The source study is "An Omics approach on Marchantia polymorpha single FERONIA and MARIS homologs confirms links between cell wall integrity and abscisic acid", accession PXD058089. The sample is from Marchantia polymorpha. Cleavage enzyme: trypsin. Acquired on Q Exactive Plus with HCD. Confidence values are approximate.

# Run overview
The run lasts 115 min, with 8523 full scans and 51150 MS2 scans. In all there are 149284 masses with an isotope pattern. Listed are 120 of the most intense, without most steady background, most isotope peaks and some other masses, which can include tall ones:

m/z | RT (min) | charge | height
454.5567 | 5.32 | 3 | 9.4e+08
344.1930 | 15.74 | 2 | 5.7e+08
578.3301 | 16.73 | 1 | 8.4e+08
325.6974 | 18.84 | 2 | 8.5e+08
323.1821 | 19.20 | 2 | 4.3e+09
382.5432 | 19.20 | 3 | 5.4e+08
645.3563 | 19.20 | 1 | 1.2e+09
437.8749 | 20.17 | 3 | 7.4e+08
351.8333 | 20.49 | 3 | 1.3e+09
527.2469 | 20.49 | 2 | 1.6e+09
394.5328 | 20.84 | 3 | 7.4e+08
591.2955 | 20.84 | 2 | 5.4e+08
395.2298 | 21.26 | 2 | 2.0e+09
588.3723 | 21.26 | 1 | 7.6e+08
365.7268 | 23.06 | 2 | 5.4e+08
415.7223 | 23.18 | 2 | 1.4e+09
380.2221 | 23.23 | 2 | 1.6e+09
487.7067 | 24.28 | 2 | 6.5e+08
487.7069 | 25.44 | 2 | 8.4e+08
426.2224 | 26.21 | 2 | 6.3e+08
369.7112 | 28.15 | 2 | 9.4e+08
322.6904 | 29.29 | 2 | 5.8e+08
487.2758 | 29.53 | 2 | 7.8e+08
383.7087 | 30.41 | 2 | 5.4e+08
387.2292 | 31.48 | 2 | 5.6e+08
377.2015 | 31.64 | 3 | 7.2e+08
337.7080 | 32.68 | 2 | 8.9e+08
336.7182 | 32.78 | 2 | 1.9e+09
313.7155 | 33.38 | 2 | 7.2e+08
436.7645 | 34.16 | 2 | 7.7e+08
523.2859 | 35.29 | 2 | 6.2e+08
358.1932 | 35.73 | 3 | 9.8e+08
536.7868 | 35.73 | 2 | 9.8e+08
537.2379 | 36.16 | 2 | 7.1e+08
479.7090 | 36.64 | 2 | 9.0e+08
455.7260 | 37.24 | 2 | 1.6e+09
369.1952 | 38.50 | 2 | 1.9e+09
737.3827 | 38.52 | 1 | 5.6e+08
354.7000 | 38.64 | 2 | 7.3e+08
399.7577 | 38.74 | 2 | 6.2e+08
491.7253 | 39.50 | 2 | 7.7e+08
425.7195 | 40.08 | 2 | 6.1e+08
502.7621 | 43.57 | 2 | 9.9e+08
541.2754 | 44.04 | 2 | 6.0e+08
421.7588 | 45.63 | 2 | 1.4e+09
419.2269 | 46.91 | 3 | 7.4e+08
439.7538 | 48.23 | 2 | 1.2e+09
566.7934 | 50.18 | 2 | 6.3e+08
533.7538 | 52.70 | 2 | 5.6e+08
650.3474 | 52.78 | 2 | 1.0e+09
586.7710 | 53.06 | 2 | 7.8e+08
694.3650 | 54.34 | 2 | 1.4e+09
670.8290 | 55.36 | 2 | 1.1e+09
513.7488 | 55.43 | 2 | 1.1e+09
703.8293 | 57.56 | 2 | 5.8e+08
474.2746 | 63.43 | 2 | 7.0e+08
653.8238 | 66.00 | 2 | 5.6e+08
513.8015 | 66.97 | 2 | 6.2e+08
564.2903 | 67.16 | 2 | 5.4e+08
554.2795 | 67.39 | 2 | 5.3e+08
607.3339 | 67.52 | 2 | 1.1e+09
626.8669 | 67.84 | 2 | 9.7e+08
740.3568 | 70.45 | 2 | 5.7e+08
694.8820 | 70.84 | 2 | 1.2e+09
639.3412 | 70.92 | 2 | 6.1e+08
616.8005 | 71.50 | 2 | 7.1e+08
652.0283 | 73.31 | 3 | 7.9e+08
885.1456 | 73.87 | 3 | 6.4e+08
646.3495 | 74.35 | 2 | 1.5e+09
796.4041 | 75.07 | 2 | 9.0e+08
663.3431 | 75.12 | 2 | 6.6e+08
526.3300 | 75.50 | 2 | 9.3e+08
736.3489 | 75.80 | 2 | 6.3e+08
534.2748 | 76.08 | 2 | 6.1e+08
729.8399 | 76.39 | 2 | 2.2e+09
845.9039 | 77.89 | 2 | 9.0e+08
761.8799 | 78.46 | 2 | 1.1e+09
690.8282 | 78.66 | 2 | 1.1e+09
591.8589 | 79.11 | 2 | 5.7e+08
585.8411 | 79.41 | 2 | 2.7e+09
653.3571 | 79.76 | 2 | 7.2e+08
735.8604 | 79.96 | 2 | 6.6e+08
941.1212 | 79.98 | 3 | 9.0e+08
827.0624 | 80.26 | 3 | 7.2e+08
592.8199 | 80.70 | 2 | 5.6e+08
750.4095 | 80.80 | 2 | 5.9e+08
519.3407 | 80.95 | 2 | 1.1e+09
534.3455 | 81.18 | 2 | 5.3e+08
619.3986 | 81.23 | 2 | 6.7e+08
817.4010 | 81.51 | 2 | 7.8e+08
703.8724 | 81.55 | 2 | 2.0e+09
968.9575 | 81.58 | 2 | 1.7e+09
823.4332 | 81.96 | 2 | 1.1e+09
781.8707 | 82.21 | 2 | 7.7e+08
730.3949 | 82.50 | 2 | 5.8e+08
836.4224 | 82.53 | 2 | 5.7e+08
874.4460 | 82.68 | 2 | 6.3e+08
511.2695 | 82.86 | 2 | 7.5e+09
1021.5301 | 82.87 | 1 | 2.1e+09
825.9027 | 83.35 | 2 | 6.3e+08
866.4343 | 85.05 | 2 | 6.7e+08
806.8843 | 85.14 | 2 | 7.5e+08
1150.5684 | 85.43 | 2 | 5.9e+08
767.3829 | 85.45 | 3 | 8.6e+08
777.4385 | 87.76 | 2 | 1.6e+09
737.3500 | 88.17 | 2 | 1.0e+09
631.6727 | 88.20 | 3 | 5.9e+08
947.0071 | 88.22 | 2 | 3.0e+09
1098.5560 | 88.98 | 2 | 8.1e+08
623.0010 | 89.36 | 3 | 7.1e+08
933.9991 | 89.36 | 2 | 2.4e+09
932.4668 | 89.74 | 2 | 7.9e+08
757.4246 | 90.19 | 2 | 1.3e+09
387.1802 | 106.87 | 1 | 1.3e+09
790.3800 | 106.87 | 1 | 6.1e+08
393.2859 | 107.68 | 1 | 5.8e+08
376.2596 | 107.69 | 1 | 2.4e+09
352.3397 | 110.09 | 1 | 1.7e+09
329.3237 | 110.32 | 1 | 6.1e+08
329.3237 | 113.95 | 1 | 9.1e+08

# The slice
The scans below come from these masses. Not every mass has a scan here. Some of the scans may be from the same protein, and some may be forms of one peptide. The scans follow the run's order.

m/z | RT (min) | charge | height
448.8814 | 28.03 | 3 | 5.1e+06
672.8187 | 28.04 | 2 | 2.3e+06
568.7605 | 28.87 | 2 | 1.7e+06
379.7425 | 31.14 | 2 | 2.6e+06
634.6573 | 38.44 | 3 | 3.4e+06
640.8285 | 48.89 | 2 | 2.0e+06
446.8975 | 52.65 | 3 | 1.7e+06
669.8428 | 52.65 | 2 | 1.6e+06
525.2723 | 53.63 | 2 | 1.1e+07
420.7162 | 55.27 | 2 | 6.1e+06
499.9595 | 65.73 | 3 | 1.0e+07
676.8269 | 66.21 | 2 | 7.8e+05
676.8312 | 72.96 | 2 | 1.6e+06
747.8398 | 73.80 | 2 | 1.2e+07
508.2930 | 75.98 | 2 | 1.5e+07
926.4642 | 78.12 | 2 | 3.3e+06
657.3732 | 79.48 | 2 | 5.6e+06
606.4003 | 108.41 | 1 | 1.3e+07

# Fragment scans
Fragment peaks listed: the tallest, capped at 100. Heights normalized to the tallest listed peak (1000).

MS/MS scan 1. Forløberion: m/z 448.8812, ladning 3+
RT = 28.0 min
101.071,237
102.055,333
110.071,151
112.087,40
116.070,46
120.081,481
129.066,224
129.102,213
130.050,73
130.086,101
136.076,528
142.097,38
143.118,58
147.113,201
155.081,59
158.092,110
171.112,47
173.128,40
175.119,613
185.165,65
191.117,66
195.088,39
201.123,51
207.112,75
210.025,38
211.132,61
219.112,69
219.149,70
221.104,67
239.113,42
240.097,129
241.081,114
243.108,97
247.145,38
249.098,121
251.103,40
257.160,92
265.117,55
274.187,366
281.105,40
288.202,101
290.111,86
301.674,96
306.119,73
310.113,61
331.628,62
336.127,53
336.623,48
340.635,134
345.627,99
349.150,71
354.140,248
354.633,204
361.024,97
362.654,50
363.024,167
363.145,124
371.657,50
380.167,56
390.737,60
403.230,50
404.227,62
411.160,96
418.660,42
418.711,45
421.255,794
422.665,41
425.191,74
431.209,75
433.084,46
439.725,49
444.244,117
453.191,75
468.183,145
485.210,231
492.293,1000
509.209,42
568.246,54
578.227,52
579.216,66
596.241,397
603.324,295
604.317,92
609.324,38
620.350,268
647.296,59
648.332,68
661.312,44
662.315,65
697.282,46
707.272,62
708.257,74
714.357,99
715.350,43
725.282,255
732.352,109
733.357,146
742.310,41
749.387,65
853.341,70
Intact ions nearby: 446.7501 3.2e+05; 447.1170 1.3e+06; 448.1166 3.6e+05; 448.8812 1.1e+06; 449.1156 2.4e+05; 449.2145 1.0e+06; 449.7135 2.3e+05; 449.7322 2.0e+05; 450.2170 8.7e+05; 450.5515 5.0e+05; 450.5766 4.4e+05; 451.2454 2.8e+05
Best hit: DTHGGQEQAFVR
Confidence: high, 99%
Other candidates: nothing close
Protein: Cullin-1 (MARPO_0012s0104, A0A2R6XJA2)
Ion assignments:
492.29,y_4
421.26,y_3
175.12,y_1
120.08,Imm-F
596.24,b_6
274.19,y_2
102.06,Imm-E
603.32,y_5-NH3
620.35,y_5
725.28,b_7
354.14,b_3
101.07,Imm-Q
354.63,b_7-NH3 2+
110.07,Imm-H
468.18,b_5
363.15,b_7 2+
158.09,y_1-NH3
243.11,internal GGQ
411.16,b_4
257.16,y_2-NH3
290.11,b_6-NH3 2+
708.26,b_7-NH3
853.34,b_8
219.15,internal FV-CO
219.11,internal AF
221.10,internal TH-H2O
579.22,b_6-NH3
191.12,internal AF-CO
749.39,y_6
404.23,y_3-NH3
707.27,b_7-H2O
211.13,y_3 2+
380.17,internal HGGQ
568.25,a_6
336.13,b_3-H2O
578.23,b_6-H2O
418.66,b_8-NH3 2+
239.11,internal TH
112.09,Imm-R-NH3
195.09,internal HG
247.15,internal FV

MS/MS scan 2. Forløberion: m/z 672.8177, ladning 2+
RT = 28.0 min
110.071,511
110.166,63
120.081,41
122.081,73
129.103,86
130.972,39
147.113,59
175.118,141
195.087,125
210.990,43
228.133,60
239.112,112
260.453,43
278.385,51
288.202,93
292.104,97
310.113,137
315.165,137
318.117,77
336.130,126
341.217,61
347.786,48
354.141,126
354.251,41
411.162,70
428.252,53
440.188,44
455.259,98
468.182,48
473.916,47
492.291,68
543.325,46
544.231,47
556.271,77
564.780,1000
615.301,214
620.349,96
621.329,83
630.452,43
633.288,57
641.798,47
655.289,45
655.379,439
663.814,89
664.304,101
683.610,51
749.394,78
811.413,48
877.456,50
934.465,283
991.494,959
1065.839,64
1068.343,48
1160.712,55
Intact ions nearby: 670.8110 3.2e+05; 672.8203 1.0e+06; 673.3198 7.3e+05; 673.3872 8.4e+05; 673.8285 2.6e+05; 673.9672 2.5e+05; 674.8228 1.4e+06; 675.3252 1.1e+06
Same neutral mass as scan 1, in a different charge state and at about the same time. Recurring here: scan 1's b_3, b_4, b_5, y_1, y_4, y_5 and y_6.
Best hit: DTHGGQEQAFVR
Confidence: high, 99%
Other candidates: nothing close
Protein: Cullin-1 (MARPO_0012s0104, A0A2R6XJA2)
Ion assignments:
564.78,y_10 2+
991.49,y_9
110.07,Imm-H
934.47,y_8
615.30,y_11 2+
175.12,y_1
336.13,b_3-H2O
354.14,b_3
195.09,internal HG
239.11,internal TH
664.30,p-NH3 2+
620.35,y_5
663.81,p-H2O 2+
749.39,y_6
556.27,y_10-NH3 2+
411.16,b_4
492.29,y_4
877.46,y_7
468.18,b_5
440.19,a_5
120.08,Imm-F

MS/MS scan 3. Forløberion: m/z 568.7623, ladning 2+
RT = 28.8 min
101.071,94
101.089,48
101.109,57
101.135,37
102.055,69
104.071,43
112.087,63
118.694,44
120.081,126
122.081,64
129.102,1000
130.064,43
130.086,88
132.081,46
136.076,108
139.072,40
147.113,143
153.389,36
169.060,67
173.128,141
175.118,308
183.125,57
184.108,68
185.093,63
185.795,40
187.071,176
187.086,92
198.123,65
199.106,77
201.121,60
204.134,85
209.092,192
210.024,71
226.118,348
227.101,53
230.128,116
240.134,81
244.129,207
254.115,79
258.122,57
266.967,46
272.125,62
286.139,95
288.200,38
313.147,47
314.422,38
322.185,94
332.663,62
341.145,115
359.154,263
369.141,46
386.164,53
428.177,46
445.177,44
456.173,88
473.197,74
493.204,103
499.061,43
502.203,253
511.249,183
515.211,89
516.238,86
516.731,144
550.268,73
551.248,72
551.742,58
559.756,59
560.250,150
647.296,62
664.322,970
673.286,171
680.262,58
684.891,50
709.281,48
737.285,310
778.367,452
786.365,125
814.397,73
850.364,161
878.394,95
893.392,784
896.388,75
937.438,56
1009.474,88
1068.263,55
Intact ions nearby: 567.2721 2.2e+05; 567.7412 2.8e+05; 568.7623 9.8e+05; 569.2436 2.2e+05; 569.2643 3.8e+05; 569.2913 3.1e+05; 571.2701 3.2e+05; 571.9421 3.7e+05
Best hit: DKDNPNMFR
Confidence: high, 99%
Other candidates: nothing close
Protein: Cullin-1 (MARPO_0012s0104, A0A2R6XJA2)
Ion assignments:
664.32,y_5
893.39,y_7
778.37,y_6
226.12,b_2-H2O
175.12,y_1
359.15,b_3
244.13,b_2
511.25,y_8 2+
560.25,p-NH3 2+
120.08,Imm-F
341.15,b_3-H2O
322.19,y_2
456.17,b_4-NH3
473.20,b_4
112.09,Imm-R-NH3
647.30,y_5-NH3
332.66,y_5 2+
559.76,p-H2O 2+
227.10,b_2-NH3
Further peaks fit a co-eluting peptide: EGVLGDENM(ox)R [z=2] - b_2 187.07, b_3 286.14, y_5 680.26, y_6 737.29, y_7 850.36

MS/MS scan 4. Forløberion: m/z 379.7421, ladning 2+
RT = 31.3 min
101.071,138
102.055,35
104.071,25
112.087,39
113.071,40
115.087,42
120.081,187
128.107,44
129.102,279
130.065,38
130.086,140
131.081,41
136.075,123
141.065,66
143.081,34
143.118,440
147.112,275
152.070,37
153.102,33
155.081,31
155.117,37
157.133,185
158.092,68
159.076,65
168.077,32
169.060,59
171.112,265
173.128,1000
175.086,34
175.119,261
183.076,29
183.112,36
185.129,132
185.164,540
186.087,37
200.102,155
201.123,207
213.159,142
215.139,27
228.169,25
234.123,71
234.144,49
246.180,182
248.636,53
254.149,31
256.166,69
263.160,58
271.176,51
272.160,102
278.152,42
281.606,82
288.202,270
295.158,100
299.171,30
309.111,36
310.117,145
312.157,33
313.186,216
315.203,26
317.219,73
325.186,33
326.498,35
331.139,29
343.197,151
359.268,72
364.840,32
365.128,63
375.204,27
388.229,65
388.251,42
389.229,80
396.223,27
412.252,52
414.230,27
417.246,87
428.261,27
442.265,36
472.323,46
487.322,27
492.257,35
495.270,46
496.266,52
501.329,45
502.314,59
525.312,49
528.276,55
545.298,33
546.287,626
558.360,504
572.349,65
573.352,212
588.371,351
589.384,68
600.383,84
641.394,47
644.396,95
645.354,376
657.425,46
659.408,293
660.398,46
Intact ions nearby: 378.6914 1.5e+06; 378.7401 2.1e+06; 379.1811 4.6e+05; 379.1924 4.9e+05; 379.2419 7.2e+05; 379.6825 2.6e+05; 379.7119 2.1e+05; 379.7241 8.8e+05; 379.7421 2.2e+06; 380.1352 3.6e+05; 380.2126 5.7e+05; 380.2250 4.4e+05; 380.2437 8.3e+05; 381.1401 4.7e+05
Best hit: VASLAAVK
Confidence: high, 99%
Other candidates: nothing close
Protein: Uncharacterized protein (AXG93_1615s1440, A0A176VUK7)
Ion assignments:
143.12,a_2
588.37,y_6
659.41,y_7
129.10,y_1-H2O
147.11,y_1
171.11,b_2
246.18,y_2
130.09,y_1-NH3
317.22,y_3
641.39,y_7-H2O
388.25,y_4
442.27,b_5
153.10,b_2-H2O
228.17,y_2-H2O

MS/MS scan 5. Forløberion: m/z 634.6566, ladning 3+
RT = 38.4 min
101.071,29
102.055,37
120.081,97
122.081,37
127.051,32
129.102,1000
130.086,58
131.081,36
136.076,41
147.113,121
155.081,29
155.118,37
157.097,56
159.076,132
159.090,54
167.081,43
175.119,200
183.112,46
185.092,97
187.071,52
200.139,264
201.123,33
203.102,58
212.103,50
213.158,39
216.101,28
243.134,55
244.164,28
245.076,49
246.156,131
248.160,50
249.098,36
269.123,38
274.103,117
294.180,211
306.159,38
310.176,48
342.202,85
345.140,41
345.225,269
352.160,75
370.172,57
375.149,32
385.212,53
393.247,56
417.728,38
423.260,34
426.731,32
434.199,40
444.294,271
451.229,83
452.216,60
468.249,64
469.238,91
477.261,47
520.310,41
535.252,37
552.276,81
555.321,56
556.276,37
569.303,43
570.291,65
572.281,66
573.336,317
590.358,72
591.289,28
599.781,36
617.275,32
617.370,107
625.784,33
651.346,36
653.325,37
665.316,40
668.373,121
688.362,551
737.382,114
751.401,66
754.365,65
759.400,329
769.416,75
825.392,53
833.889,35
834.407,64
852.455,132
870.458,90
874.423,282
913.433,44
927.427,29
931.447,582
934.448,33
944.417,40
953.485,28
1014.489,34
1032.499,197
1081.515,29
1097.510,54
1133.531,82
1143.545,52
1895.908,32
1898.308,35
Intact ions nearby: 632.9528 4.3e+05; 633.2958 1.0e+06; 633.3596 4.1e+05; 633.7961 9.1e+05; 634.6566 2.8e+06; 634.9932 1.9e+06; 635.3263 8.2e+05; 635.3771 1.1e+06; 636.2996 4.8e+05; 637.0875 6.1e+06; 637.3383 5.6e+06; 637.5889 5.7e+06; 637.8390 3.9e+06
Best hit: AKPNGTVTTTGDADEVVAR
Confidence: fairly high, 95%
Other candidates: nothing close
Protein: Protein kinase domain-containing protein (AXG93_3271s1050, A0A176VPD0)
Ion assignments:
931.45,y_9
688.36,y_6
759.40,y_7
573.34,y_5
874.42,y_8
444.29,y_4
345.23,y_3
200.14,b_2
175.12,y_1
1032.50,y_10
159.08,internal GT
852.46,b_9-H2O
246.16,y_2
668.37,b_7
274.10,internal TGD
185.09,internal TT-H2O
469.24,internal PNGTV
870.46,b_9
451.23,b_5-NH3
1133.53,y_11
552.28,b_6-NH3
769.42,b_8
572.28,b_12 2+
751.40,b_8-H2O
570.29,internal PNGTVT
468.25,b_5
203.10,internal TT
370.17,internal PNGT
555.32,y_5-H2O
385.21,b_8 2+
187.07,internal DA
1143.55,b_12
212.10,internal PN
245.08,internal DE
477.26,b_10-H2O 2+
183.11,b_2-NH3
913.43,y_9-H2O
569.30,b_6
345.14,internal TGDA
665.32,b_14 2+
269.12,internal PNG
102.06,Imm-E
131.08,internal GT-CO
651.35,b_7-NH3
1014.49,y_10-H2O
201.12,internal TV
375.15,internal TTGD
426.73,b_9-H2O 2+

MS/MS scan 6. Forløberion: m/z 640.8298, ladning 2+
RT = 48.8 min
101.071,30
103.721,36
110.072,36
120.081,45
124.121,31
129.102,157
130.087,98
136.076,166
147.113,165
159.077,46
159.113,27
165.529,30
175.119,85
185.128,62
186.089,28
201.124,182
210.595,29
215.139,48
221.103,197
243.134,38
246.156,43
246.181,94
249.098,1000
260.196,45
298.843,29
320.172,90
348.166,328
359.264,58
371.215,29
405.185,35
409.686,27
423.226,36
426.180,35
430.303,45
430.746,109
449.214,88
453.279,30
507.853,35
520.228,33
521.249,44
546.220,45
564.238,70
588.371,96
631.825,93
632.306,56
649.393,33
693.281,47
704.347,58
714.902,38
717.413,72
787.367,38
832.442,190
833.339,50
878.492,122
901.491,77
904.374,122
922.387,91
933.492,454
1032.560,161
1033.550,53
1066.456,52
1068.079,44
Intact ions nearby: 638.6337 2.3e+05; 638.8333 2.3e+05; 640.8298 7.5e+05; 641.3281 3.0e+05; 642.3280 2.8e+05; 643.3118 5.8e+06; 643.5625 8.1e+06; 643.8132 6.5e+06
Best hit: (pyro)-QHVTDEGTALVK
Confidence: high, 99%
Other candidates: nothing close
Protein: Cullin-1 (MARPO_0012s0104, A0A2R6XJA2)
Ion assignments:
249.10,b_2
933.49,y_9
348.17,b_3
221.10,a_2
832.44,y_8
201.12,internal VT
147.11,y_1
1032.56,y_10
129.10,y_1-H2O
904.37,b_9-H2O
130.09,y_1-NH3
588.37,y_6
246.18,y_2
631.83,p-H2O 2+
922.39,b_9
320.17,a_3
449.21,b_4
717.41,y_7
564.24,b_5
185.13,internal AL
359.26,y_3
833.34,b_8-H2O
693.28,b_6
159.08,internal GT
430.30,y_4
110.07,Imm-H
426.18,b_8 2+
101.07,Imm-Q

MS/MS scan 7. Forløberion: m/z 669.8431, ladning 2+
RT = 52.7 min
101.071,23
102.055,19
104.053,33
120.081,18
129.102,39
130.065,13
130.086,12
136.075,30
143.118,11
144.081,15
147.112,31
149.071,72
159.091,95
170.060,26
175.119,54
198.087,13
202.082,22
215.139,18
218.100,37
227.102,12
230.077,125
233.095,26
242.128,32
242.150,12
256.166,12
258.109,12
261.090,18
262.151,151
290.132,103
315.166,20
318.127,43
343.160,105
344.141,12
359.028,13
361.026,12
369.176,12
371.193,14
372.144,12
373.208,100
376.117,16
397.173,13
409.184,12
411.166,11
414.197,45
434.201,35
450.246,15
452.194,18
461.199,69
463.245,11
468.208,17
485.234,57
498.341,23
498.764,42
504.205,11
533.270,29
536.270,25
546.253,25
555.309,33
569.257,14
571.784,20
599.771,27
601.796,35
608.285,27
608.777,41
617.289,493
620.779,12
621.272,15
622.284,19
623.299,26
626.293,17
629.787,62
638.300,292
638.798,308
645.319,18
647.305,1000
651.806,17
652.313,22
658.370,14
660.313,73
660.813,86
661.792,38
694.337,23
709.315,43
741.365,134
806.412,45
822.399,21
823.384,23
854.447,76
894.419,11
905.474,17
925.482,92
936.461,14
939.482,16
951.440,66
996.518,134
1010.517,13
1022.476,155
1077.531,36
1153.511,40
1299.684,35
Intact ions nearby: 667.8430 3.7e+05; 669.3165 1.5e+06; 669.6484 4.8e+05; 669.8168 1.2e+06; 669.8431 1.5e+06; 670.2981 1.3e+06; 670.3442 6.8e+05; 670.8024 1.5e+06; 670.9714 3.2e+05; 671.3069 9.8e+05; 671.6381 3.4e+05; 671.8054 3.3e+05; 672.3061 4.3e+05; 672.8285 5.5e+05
Best hit: NDIAAIAHVGDSR
Confidence: high, 99%
Other candidates: nothing close
Protein: protein-serine/threonine phosphatase (Mp_6g19810, A0AAF6BTY1)
Ion assignments:
262.15,y_2
741.37,y_7
996.52,y_10
230.08,b_2
343.16,b_3
925.48,y_9
854.45,y_8
485.23,b_5
175.12,y_1
414.20,b_4
806.41,b_8
498.76,y_10 2+
1077.53,b_11
434.20,y_4
555.31,y_11 2+
533.27,y_5
202.08,a_2
652.31,y_6-H2O
315.17,a_3
905.47,b_9
468.21,b_5-NH3
371.19,internal DIAA
397.17,b_4-NH3
409.18,internal HVGD
256.17,internal IAA
463.25,y_9 2+

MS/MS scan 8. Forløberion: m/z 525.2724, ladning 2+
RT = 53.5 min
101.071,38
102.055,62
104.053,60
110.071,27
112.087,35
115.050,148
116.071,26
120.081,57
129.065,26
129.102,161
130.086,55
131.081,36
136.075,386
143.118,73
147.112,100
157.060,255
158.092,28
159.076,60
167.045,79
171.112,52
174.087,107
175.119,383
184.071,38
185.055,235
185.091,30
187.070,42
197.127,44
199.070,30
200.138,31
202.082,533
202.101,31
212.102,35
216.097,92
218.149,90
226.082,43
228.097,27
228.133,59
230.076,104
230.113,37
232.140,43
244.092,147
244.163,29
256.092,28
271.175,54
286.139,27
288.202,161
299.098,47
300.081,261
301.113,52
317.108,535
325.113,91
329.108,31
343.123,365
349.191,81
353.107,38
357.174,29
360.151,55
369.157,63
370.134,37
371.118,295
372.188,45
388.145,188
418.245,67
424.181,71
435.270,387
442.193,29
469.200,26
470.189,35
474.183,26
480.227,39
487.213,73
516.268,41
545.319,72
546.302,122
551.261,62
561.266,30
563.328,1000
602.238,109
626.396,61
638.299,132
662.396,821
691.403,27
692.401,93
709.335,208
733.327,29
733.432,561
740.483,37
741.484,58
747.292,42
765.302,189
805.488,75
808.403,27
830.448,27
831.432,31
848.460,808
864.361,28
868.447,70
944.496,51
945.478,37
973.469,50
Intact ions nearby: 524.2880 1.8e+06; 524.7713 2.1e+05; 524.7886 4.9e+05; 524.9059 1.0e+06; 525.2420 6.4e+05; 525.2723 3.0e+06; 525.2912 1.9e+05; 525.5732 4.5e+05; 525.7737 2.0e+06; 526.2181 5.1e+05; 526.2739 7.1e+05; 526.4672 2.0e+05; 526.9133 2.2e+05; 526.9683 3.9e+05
Best hit: SNDAVQFIR
Confidence: high, 99%
Other candidates: nothing close
Protein: protein-serine/threonine phosphatase (Mp_6g19810, A0AAF6BTY1)
Ion assignments:
563.33,y_4
662.40,y_5
848.46,y_7
733.43,y_6
317.11,b_3
202.08,b_2
435.27,y_3
175.12,y_1
371.12,b_4-NH3
300.08,b_3-NH3
185.06,b_2-NH3
388.15,b_4
288.20,y_2
546.30,y_4-NH3
174.09,a_2
230.08,internal ND
487.21,b_5
143.12,internal AV-CO
545.32,y_4-H2O
418.25,y_3-NH3
159.08,internal DA-CO
228.13,internal VQ
120.08,Imm-F
360.15,a_4
271.18,y_2-NH3
301.11,internal NDA
171.11,internal AV
944.50,y_8-H2O
299.10,b_3-H2O
187.07,internal DA
516.27,p-H2O 2+
184.07,b_2-H2O
101.07,Imm-Q
945.48,y_8-NH3
370.13,b_4-H2O
112.09,Imm-R-NH3
470.19,b_5-NH3
200.14,internal VQ-CO
831.43,y_7-NH3
158.09,y_1-NH3
286.14,internal DAV
830.45,y_7-H2O
469.20,b_5-H2O

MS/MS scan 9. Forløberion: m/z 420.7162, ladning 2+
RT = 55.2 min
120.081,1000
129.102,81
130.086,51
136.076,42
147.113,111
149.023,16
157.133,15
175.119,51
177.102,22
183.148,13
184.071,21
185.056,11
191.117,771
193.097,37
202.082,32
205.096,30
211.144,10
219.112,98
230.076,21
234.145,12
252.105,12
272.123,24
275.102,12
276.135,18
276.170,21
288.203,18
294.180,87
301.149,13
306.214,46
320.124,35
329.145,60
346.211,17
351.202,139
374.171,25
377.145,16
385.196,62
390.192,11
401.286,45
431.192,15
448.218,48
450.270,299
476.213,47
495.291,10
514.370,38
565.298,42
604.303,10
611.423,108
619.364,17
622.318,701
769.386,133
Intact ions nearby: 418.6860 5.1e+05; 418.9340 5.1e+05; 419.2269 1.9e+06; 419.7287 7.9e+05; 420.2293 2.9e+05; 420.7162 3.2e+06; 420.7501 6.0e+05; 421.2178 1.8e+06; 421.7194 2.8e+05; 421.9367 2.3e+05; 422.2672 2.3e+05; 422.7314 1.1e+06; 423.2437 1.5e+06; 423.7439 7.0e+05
Best hit: AFGDVGFK
Confidence: high, 99%
Other candidates: nothing close
Protein: protein-serine/threonine phosphatase (Mp_6g19810, A0AAF6BTY1)
Ion assignments:
120.08,Imm-F
191.12,a_2
622.32,y_6
450.27,y_4
351.20,y_3
769.39,y_7
147.11,y_1
219.11,b_2
294.18,y_2
129.10,y_1-H2O
385.20,y_7 2+
329.15,internal GDVG
130.09,y_1-NH3
565.30,y_5
320.12,internal FGD
205.10,internal FG
272.12,internal GDV
177.10,internal FG-CO
276.17,y_2-H2O
276.14,b_3
604.30,y_6-H2O

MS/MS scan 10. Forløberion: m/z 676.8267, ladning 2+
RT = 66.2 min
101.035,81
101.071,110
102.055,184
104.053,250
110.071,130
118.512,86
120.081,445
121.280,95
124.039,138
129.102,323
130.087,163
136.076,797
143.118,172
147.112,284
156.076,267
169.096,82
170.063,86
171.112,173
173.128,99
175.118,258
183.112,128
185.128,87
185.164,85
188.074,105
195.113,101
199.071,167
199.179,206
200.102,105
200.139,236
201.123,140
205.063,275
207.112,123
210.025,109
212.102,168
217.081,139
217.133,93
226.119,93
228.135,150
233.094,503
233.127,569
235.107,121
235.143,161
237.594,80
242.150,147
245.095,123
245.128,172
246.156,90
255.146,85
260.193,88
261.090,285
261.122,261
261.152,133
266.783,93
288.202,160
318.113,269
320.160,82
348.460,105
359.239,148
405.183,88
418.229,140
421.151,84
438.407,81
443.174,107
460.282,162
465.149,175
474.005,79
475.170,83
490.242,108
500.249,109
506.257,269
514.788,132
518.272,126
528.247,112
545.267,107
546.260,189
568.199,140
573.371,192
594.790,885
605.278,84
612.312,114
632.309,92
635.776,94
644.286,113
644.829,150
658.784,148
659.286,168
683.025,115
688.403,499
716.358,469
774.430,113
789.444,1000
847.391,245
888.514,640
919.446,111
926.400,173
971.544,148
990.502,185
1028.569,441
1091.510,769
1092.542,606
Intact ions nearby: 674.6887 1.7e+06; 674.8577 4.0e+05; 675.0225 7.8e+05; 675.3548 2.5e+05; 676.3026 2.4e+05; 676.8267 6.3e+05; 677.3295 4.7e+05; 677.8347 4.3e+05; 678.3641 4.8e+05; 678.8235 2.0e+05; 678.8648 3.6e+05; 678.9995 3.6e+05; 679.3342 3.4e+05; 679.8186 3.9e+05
Best hit: MEGM(ox)VTDLTLAR
Confidence: fairly high, 90%
Other candidates: nothing close
Protein: Cullin-1 (MARPO_0012s0104, A0A2R6XJA2)
Ion assignments:
789.44,y_7
888.51,y_8
233.09,a_2
688.40,y_6
1028.57,y_10-CH4SO
261.09,b_2
318.11,b_3
175.12,y_1
104.05,Imm-M
573.37,y_5
102.06,Imm-E
465.15,b_4
460.28,y_4
644.83,p-CH4SO 2+
359.24,y_3
971.54,y_9-CH4SO
518.27,y_9 2+
246.16,y_2
405.18,internal GM(ox)VT

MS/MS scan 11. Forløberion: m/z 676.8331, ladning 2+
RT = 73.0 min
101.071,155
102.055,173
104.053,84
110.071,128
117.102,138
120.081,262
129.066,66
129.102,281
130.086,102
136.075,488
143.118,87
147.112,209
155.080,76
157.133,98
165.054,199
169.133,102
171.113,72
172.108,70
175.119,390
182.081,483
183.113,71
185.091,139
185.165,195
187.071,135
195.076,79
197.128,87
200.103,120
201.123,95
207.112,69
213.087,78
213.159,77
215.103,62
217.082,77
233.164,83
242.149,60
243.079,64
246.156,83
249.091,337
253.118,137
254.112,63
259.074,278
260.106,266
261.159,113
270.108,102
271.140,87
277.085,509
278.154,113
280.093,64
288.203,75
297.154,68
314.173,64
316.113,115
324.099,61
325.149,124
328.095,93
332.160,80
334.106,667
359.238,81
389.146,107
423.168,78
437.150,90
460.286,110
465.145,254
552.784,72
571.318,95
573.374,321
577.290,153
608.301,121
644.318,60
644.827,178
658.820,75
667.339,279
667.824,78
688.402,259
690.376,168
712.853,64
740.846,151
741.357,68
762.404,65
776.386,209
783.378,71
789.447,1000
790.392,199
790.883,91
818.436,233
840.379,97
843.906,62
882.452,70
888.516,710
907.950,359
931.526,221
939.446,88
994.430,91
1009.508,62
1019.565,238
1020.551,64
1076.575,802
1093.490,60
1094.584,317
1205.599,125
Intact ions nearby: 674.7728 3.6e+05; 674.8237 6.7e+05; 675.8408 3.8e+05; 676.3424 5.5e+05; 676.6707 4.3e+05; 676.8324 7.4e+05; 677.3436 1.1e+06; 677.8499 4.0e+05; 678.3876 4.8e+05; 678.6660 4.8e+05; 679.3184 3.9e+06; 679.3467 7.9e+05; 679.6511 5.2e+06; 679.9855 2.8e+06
Same precursor as scan 10, but 7 min later. A modification may sit on another residue here, which would move the fragments between the two sites. Recurring here: scan 10's y_1, y_2, y_3, y_4, y_5, y_6, y_7 and y_8.
Best hit: M(ox)EGMVTDLTLAR
Confidence: high, 99%
Other candidates: nothing close
Protein: Cullin-1 (MARPO_0012s0104, A0A2R6XJA2)
Ion assignments:
789.45,y_7
1076.58,y_10
888.52,y_8
334.11,b_3
277.09,b_2
175.12,y_1
249.09,a_2
573.37,y_5
259.07,b_2-H2O
688.40,y_6
465.15,b_4
1019.57,y_9
644.83,p-CH4SO 2+
102.06,Imm-E
1205.60,y_11
460.29,y_4
270.11,b_3-CH4SO
994.43,b_9
437.15,a_4
104.05,Imm-M
246.16,y_2
359.24,y_3
213.09,b_2-CH4SO
667.82,p-H2O 2+

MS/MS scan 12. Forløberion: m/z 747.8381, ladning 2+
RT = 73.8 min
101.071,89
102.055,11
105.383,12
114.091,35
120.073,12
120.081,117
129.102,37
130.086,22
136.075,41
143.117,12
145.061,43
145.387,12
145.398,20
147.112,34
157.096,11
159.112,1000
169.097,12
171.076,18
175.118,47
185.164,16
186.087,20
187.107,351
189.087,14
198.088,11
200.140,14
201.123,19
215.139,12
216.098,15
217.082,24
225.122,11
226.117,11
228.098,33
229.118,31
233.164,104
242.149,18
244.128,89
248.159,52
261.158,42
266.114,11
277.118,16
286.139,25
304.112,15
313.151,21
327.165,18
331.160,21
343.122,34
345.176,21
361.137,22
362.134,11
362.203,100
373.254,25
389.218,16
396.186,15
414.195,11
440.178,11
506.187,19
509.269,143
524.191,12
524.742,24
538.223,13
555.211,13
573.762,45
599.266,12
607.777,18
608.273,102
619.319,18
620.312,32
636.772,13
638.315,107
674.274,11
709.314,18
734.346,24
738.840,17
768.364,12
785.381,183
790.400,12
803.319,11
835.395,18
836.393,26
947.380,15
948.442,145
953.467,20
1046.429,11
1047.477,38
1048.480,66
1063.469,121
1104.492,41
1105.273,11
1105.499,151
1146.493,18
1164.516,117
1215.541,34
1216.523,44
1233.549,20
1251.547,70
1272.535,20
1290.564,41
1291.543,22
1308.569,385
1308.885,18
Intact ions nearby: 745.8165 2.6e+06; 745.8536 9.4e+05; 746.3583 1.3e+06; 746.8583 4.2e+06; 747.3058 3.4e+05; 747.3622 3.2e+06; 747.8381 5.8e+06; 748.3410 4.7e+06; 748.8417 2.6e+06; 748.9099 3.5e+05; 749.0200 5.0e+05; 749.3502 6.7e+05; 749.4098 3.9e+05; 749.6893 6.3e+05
Best hit: SVGSTDYFEFNTK
Confidence: high, 99%
Other candidates: nothing close
Protein: Cullin-1 (MARPO_0012s0104, A0A2R6XJA2)
Ion assignments:
159.11,a_2
1308.57,y_11
187.11,b_2
785.38,y_6
948.44,y_7
509.27,y_4
1063.47,y_8
120.08,Imm-F
1164.52,y_9
638.32,y_5
362.20,y_3
244.13,b_3
1251.55,y_10
248.16,y_2
573.76,y_9-H2O 2+
145.06,internal GS
1290.56,y_11-H2O
136.08,Imm-Y
129.10,y_1-H2O
147.11,y_1
217.08,internal TD
361.14,internal GSTD
1291.54,y_11-NH3
130.09,y_1-NH3
345.18,y_3-NH3
331.16,b_4
313.15,b_4-H2O
171.08,internal ST-H2O
738.84,p-H2O 2+
277.12,internal FE
304.11,internal STD
216.10,internal NT
189.09,internal ST
169.10,b_2-H2O
157.10,internal VG
102.06,Imm-E
198.09,internal NT-H2O
414.20,b_5-H2O
440.18,internal YFE
226.12,b_3-H2O
Further peaks fit a co-eluting peptide: FLQGPDTDMDVVR [z=2] - y_1 175.12, b_2 261.16, y_3 373.25, b_3 389.22, y_5 619.32, y_6 734.35, y_7 835.40, y_9 1047.48, y_10 1104.49

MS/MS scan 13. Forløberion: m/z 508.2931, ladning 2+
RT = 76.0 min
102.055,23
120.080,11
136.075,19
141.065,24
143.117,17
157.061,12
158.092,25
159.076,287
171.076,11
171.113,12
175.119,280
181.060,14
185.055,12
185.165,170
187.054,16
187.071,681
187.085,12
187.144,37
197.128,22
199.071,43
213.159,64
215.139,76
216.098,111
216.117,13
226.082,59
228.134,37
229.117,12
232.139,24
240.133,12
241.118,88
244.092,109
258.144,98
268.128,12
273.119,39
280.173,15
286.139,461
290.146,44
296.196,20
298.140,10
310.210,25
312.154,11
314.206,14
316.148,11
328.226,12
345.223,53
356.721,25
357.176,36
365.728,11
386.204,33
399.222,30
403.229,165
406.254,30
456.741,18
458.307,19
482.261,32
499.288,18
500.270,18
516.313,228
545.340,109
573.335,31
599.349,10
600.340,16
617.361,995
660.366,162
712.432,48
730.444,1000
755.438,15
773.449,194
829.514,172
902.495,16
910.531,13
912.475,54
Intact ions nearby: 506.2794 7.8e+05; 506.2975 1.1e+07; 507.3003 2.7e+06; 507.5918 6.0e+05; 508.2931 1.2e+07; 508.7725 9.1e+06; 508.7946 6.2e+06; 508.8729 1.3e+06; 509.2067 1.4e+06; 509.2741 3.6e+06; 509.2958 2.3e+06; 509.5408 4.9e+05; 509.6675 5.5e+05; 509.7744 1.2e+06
Best hit: DAVITLIDR
Confidence: high, 99%
Other candidates: nothing close
Protein: Cullin-1 (MARPO_0012s0104, A0A2R6XJA2)
Ion assignments:
730.44,y_6
617.36,y_5
187.07,b_2
286.14,b_3
159.08,a_2
175.12,y_1
516.31,y_4
829.51,y_7
185.17,internal VI-CO
403.23,y_3
258.14,a_3
215.14,internal IT
213.16,internal VI
712.43,y_6-H2O
290.15,y_2
273.12,y_2-NH3
187.14,internal IT-CO
386.20,y_3-NH3
482.26,b_5-H2O
406.25,y_7-H2O 2+
399.22,b_4
158.09,y_1-NH3
356.72,y_6-H2O 2+
197.13,internal IT-H2O
296.20,internal VIT-H2O
499.29,p-H2O 2+
500.27,b_5
143.12,internal AV-CO
600.34,y_5-NH3
314.21,internal VIT
171.11,internal AV
268.13,b_3-H2O
229.12,internal ID
365.73,y_6 2+
599.35,y_5-H2O
Further peaks fit a co-eluting peptide: NELDSILGR [z=2] - y_2 232.14, b_2 244.09, y_3 345.22, b_3 357.18, y_4 458.31, y_5 545.34, y_6 660.37, y_7 773.45, y_8 902.50

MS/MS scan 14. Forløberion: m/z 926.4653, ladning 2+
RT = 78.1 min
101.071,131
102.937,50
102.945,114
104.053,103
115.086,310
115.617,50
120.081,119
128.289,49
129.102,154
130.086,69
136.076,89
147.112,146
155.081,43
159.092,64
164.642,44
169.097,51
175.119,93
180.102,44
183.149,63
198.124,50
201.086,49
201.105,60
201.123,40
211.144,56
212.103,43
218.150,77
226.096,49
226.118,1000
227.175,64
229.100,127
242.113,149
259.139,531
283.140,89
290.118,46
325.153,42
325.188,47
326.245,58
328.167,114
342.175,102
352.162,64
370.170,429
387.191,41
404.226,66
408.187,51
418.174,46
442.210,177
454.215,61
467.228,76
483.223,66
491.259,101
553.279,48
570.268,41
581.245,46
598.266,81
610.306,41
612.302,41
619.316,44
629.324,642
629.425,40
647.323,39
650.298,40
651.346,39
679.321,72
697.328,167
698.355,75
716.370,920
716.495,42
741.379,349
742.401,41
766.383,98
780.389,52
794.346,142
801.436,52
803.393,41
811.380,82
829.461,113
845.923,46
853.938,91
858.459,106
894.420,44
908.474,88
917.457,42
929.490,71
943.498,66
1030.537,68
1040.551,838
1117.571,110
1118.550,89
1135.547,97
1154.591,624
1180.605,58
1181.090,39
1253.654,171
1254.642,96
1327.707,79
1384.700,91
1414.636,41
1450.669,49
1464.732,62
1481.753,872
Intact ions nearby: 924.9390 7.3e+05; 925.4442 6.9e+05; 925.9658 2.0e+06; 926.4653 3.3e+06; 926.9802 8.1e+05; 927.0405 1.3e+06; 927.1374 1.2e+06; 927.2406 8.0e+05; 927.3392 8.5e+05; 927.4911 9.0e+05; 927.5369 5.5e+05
Best hit: SGPQPMVNPNLPGASWAK via the M+1 peak
Confidence: high, 99%
Other candidates: nothing close
Protein: Protein kinase domain-containing protein (AXG93_3271s1050, A0A176VPD0)
Ion assignments:
226.12,internal PQ
716.37,y_7
1481.75,y_14
1040.55,y_10
1154.59,y_11
370.17,b_4
741.38,y_14 2+
442.21,internal PMVN
1253.65,y_12
697.33,b_7
129.10,y_1-H2O
242.11,b_3
147.11,y_1
794.35,b_8-NH3
101.07,Imm-Q
229.10,internal PM
328.17,internal PMV
829.46,y_8
104.05,Imm-M
342.18,a_4
491.26,y_4
1135.55,b_11
853.94,y_16 2+
1384.70,y_13
283.14,internal GPQ
811.38,b_8
598.27,b_6
218.15,y_2
467.23,b_5
698.36,y_7-H2O
679.32,b_7-H2O
130.09,y_1-NH3
943.50,y_9
404.23,y_3
352.16,b_4-H2O
159.09,Imm-W
183.15,internal LP-CO
1464.73,y_14-NH3
201.11,internal PM-CO
211.14,internal LP
198.12,internal PQ-CO
553.28,internal PQPMV
325.19,internal PNL
581.25,b_6-NH3
619.32,y_6
155.08,internal GP
212.10,internal NP
917.46,p-NH3 2+
570.27,a_6
201.12,y_2-NH3

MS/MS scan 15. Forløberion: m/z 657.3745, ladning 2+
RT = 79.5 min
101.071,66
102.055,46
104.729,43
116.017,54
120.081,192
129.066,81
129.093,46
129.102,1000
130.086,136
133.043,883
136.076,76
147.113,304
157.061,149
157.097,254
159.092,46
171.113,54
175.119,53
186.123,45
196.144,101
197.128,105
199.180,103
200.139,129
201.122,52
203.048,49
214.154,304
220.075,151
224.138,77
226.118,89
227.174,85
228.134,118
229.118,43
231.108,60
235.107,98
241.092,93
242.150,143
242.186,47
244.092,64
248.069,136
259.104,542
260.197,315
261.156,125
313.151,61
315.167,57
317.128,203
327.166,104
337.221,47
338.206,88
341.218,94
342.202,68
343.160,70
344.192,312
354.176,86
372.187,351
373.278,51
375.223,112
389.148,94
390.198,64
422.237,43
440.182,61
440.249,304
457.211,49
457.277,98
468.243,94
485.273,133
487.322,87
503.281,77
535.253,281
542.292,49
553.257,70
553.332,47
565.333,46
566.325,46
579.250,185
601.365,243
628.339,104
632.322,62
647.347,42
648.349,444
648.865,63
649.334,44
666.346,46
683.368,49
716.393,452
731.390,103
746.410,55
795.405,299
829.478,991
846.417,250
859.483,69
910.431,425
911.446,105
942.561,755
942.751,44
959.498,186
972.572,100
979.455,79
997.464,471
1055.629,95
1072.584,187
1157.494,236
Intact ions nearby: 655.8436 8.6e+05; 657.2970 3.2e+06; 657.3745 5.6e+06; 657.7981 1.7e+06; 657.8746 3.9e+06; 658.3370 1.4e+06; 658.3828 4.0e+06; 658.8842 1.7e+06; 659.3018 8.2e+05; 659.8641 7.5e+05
Best hit: GSNLLLDNGGILK
Confidence: high, 99%
Other candidates: nothing close
Protein: Protein kinase domain-containing protein (AXG93_3271s1050, A0A176VPD0)
Ion assignments:
129.10,y_1-H2O
829.48,y_8
942.56,y_9
259.10,b_3
716.39,y_7
372.19,b_4
260.20,y_2
344.19,a_4
147.11,y_1
601.37,y_6
130.09,y_1-NH3
485.27,b_5
228.13,internal GGI
457.28,a_5
341.22,internal NLL
468.24,b_5-NH3
241.09,b_3-H2O
487.32,y_5
354.18,b_4-H2O
343.16,internal LDN
342.20,internal LLD
648.87,p-NH3 2+
231.11,a_3
315.17,internal SNL
373.28,y_3
242.19,y_2-H2O

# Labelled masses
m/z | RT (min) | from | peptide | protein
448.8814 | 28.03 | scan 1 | DTHGGQEQAFVR | Cullin-1 (A0A2R6XJA2)
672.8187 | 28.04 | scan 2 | DTHGGQEQAFVR | Cullin-1 (A0A2R6XJA2)
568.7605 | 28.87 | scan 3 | DKDNPNMFR | Cullin-1 (A0A2R6XJA2)
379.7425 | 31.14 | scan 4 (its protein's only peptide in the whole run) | VASLAAVK | Uncharacterized protein (A0A176VUK7) (rests on one peptide)
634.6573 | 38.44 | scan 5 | AKPNGTVTTTGDADEVVAR | Protein kinase domain-containing protein (A0A176VPD0)
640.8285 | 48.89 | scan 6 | (pyro)-QHVTDEGTALVK | Cullin-1 (A0A2R6XJA2)
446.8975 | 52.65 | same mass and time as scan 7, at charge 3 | NDIAAIAHVGDSR | protein-serine/threonine phosphatase (A0AAF6BTY1)
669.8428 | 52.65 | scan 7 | NDIAAIAHVGDSR | protein-serine/threonine phosphatase (A0AAF6BTY1)
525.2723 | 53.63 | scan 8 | SNDAVQFIR | protein-serine/threonine phosphatase (A0AAF6BTY1)
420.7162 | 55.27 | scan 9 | AFGDVGFK | protein-serine/threonine phosphatase (A0AAF6BTY1)
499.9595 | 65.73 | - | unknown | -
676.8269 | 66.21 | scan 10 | MEGM(ox)VTDLTLAR | Cullin-1 (A0A2R6XJA2)
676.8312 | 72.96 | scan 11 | M(ox)EGMVTDLTLAR | Cullin-1 (A0A2R6XJA2)
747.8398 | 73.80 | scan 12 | SVGSTDYFEFNTK | Cullin-1 (A0A2R6XJA2)
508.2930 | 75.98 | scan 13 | DAVITLIDR | Cullin-1 (A0A2R6XJA2)
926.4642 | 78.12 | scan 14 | SGPQPMVNPNLPGASWAK via the M+1 peak | Protein kinase domain-containing protein (A0A176VPD0)
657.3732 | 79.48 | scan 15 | GSNLLLDNGGILK | Protein kinase domain-containing protein (A0A176VPD0)
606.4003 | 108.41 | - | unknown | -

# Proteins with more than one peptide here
- Scans 1, 2, 3, 6, 10, 11, 12 and 13: 6 peptides of Cullin-1 (MARPO_0012s0104, A0A2R6XJA2). These scans cover residues 154-162, 310-321, 336-347, 478-489, 635-647 and 734-742 of its 745 residues.
- Scans 5, 14 and 15: 3 peptides of Protein kinase domain-containing protein (AXG93_3271s1050, A0A176VPD0). These scans cover residues 65-83, 264-276 and 594-611 of its 913 residues.
- Scans 7, 8 and 9: 3 peptides of protein-serine/threonine phosphatase (Mp_6g19810, A0AAF6BTY1). These scans cover residues 234-246, 299-306 and 368-376 of its 428 residues.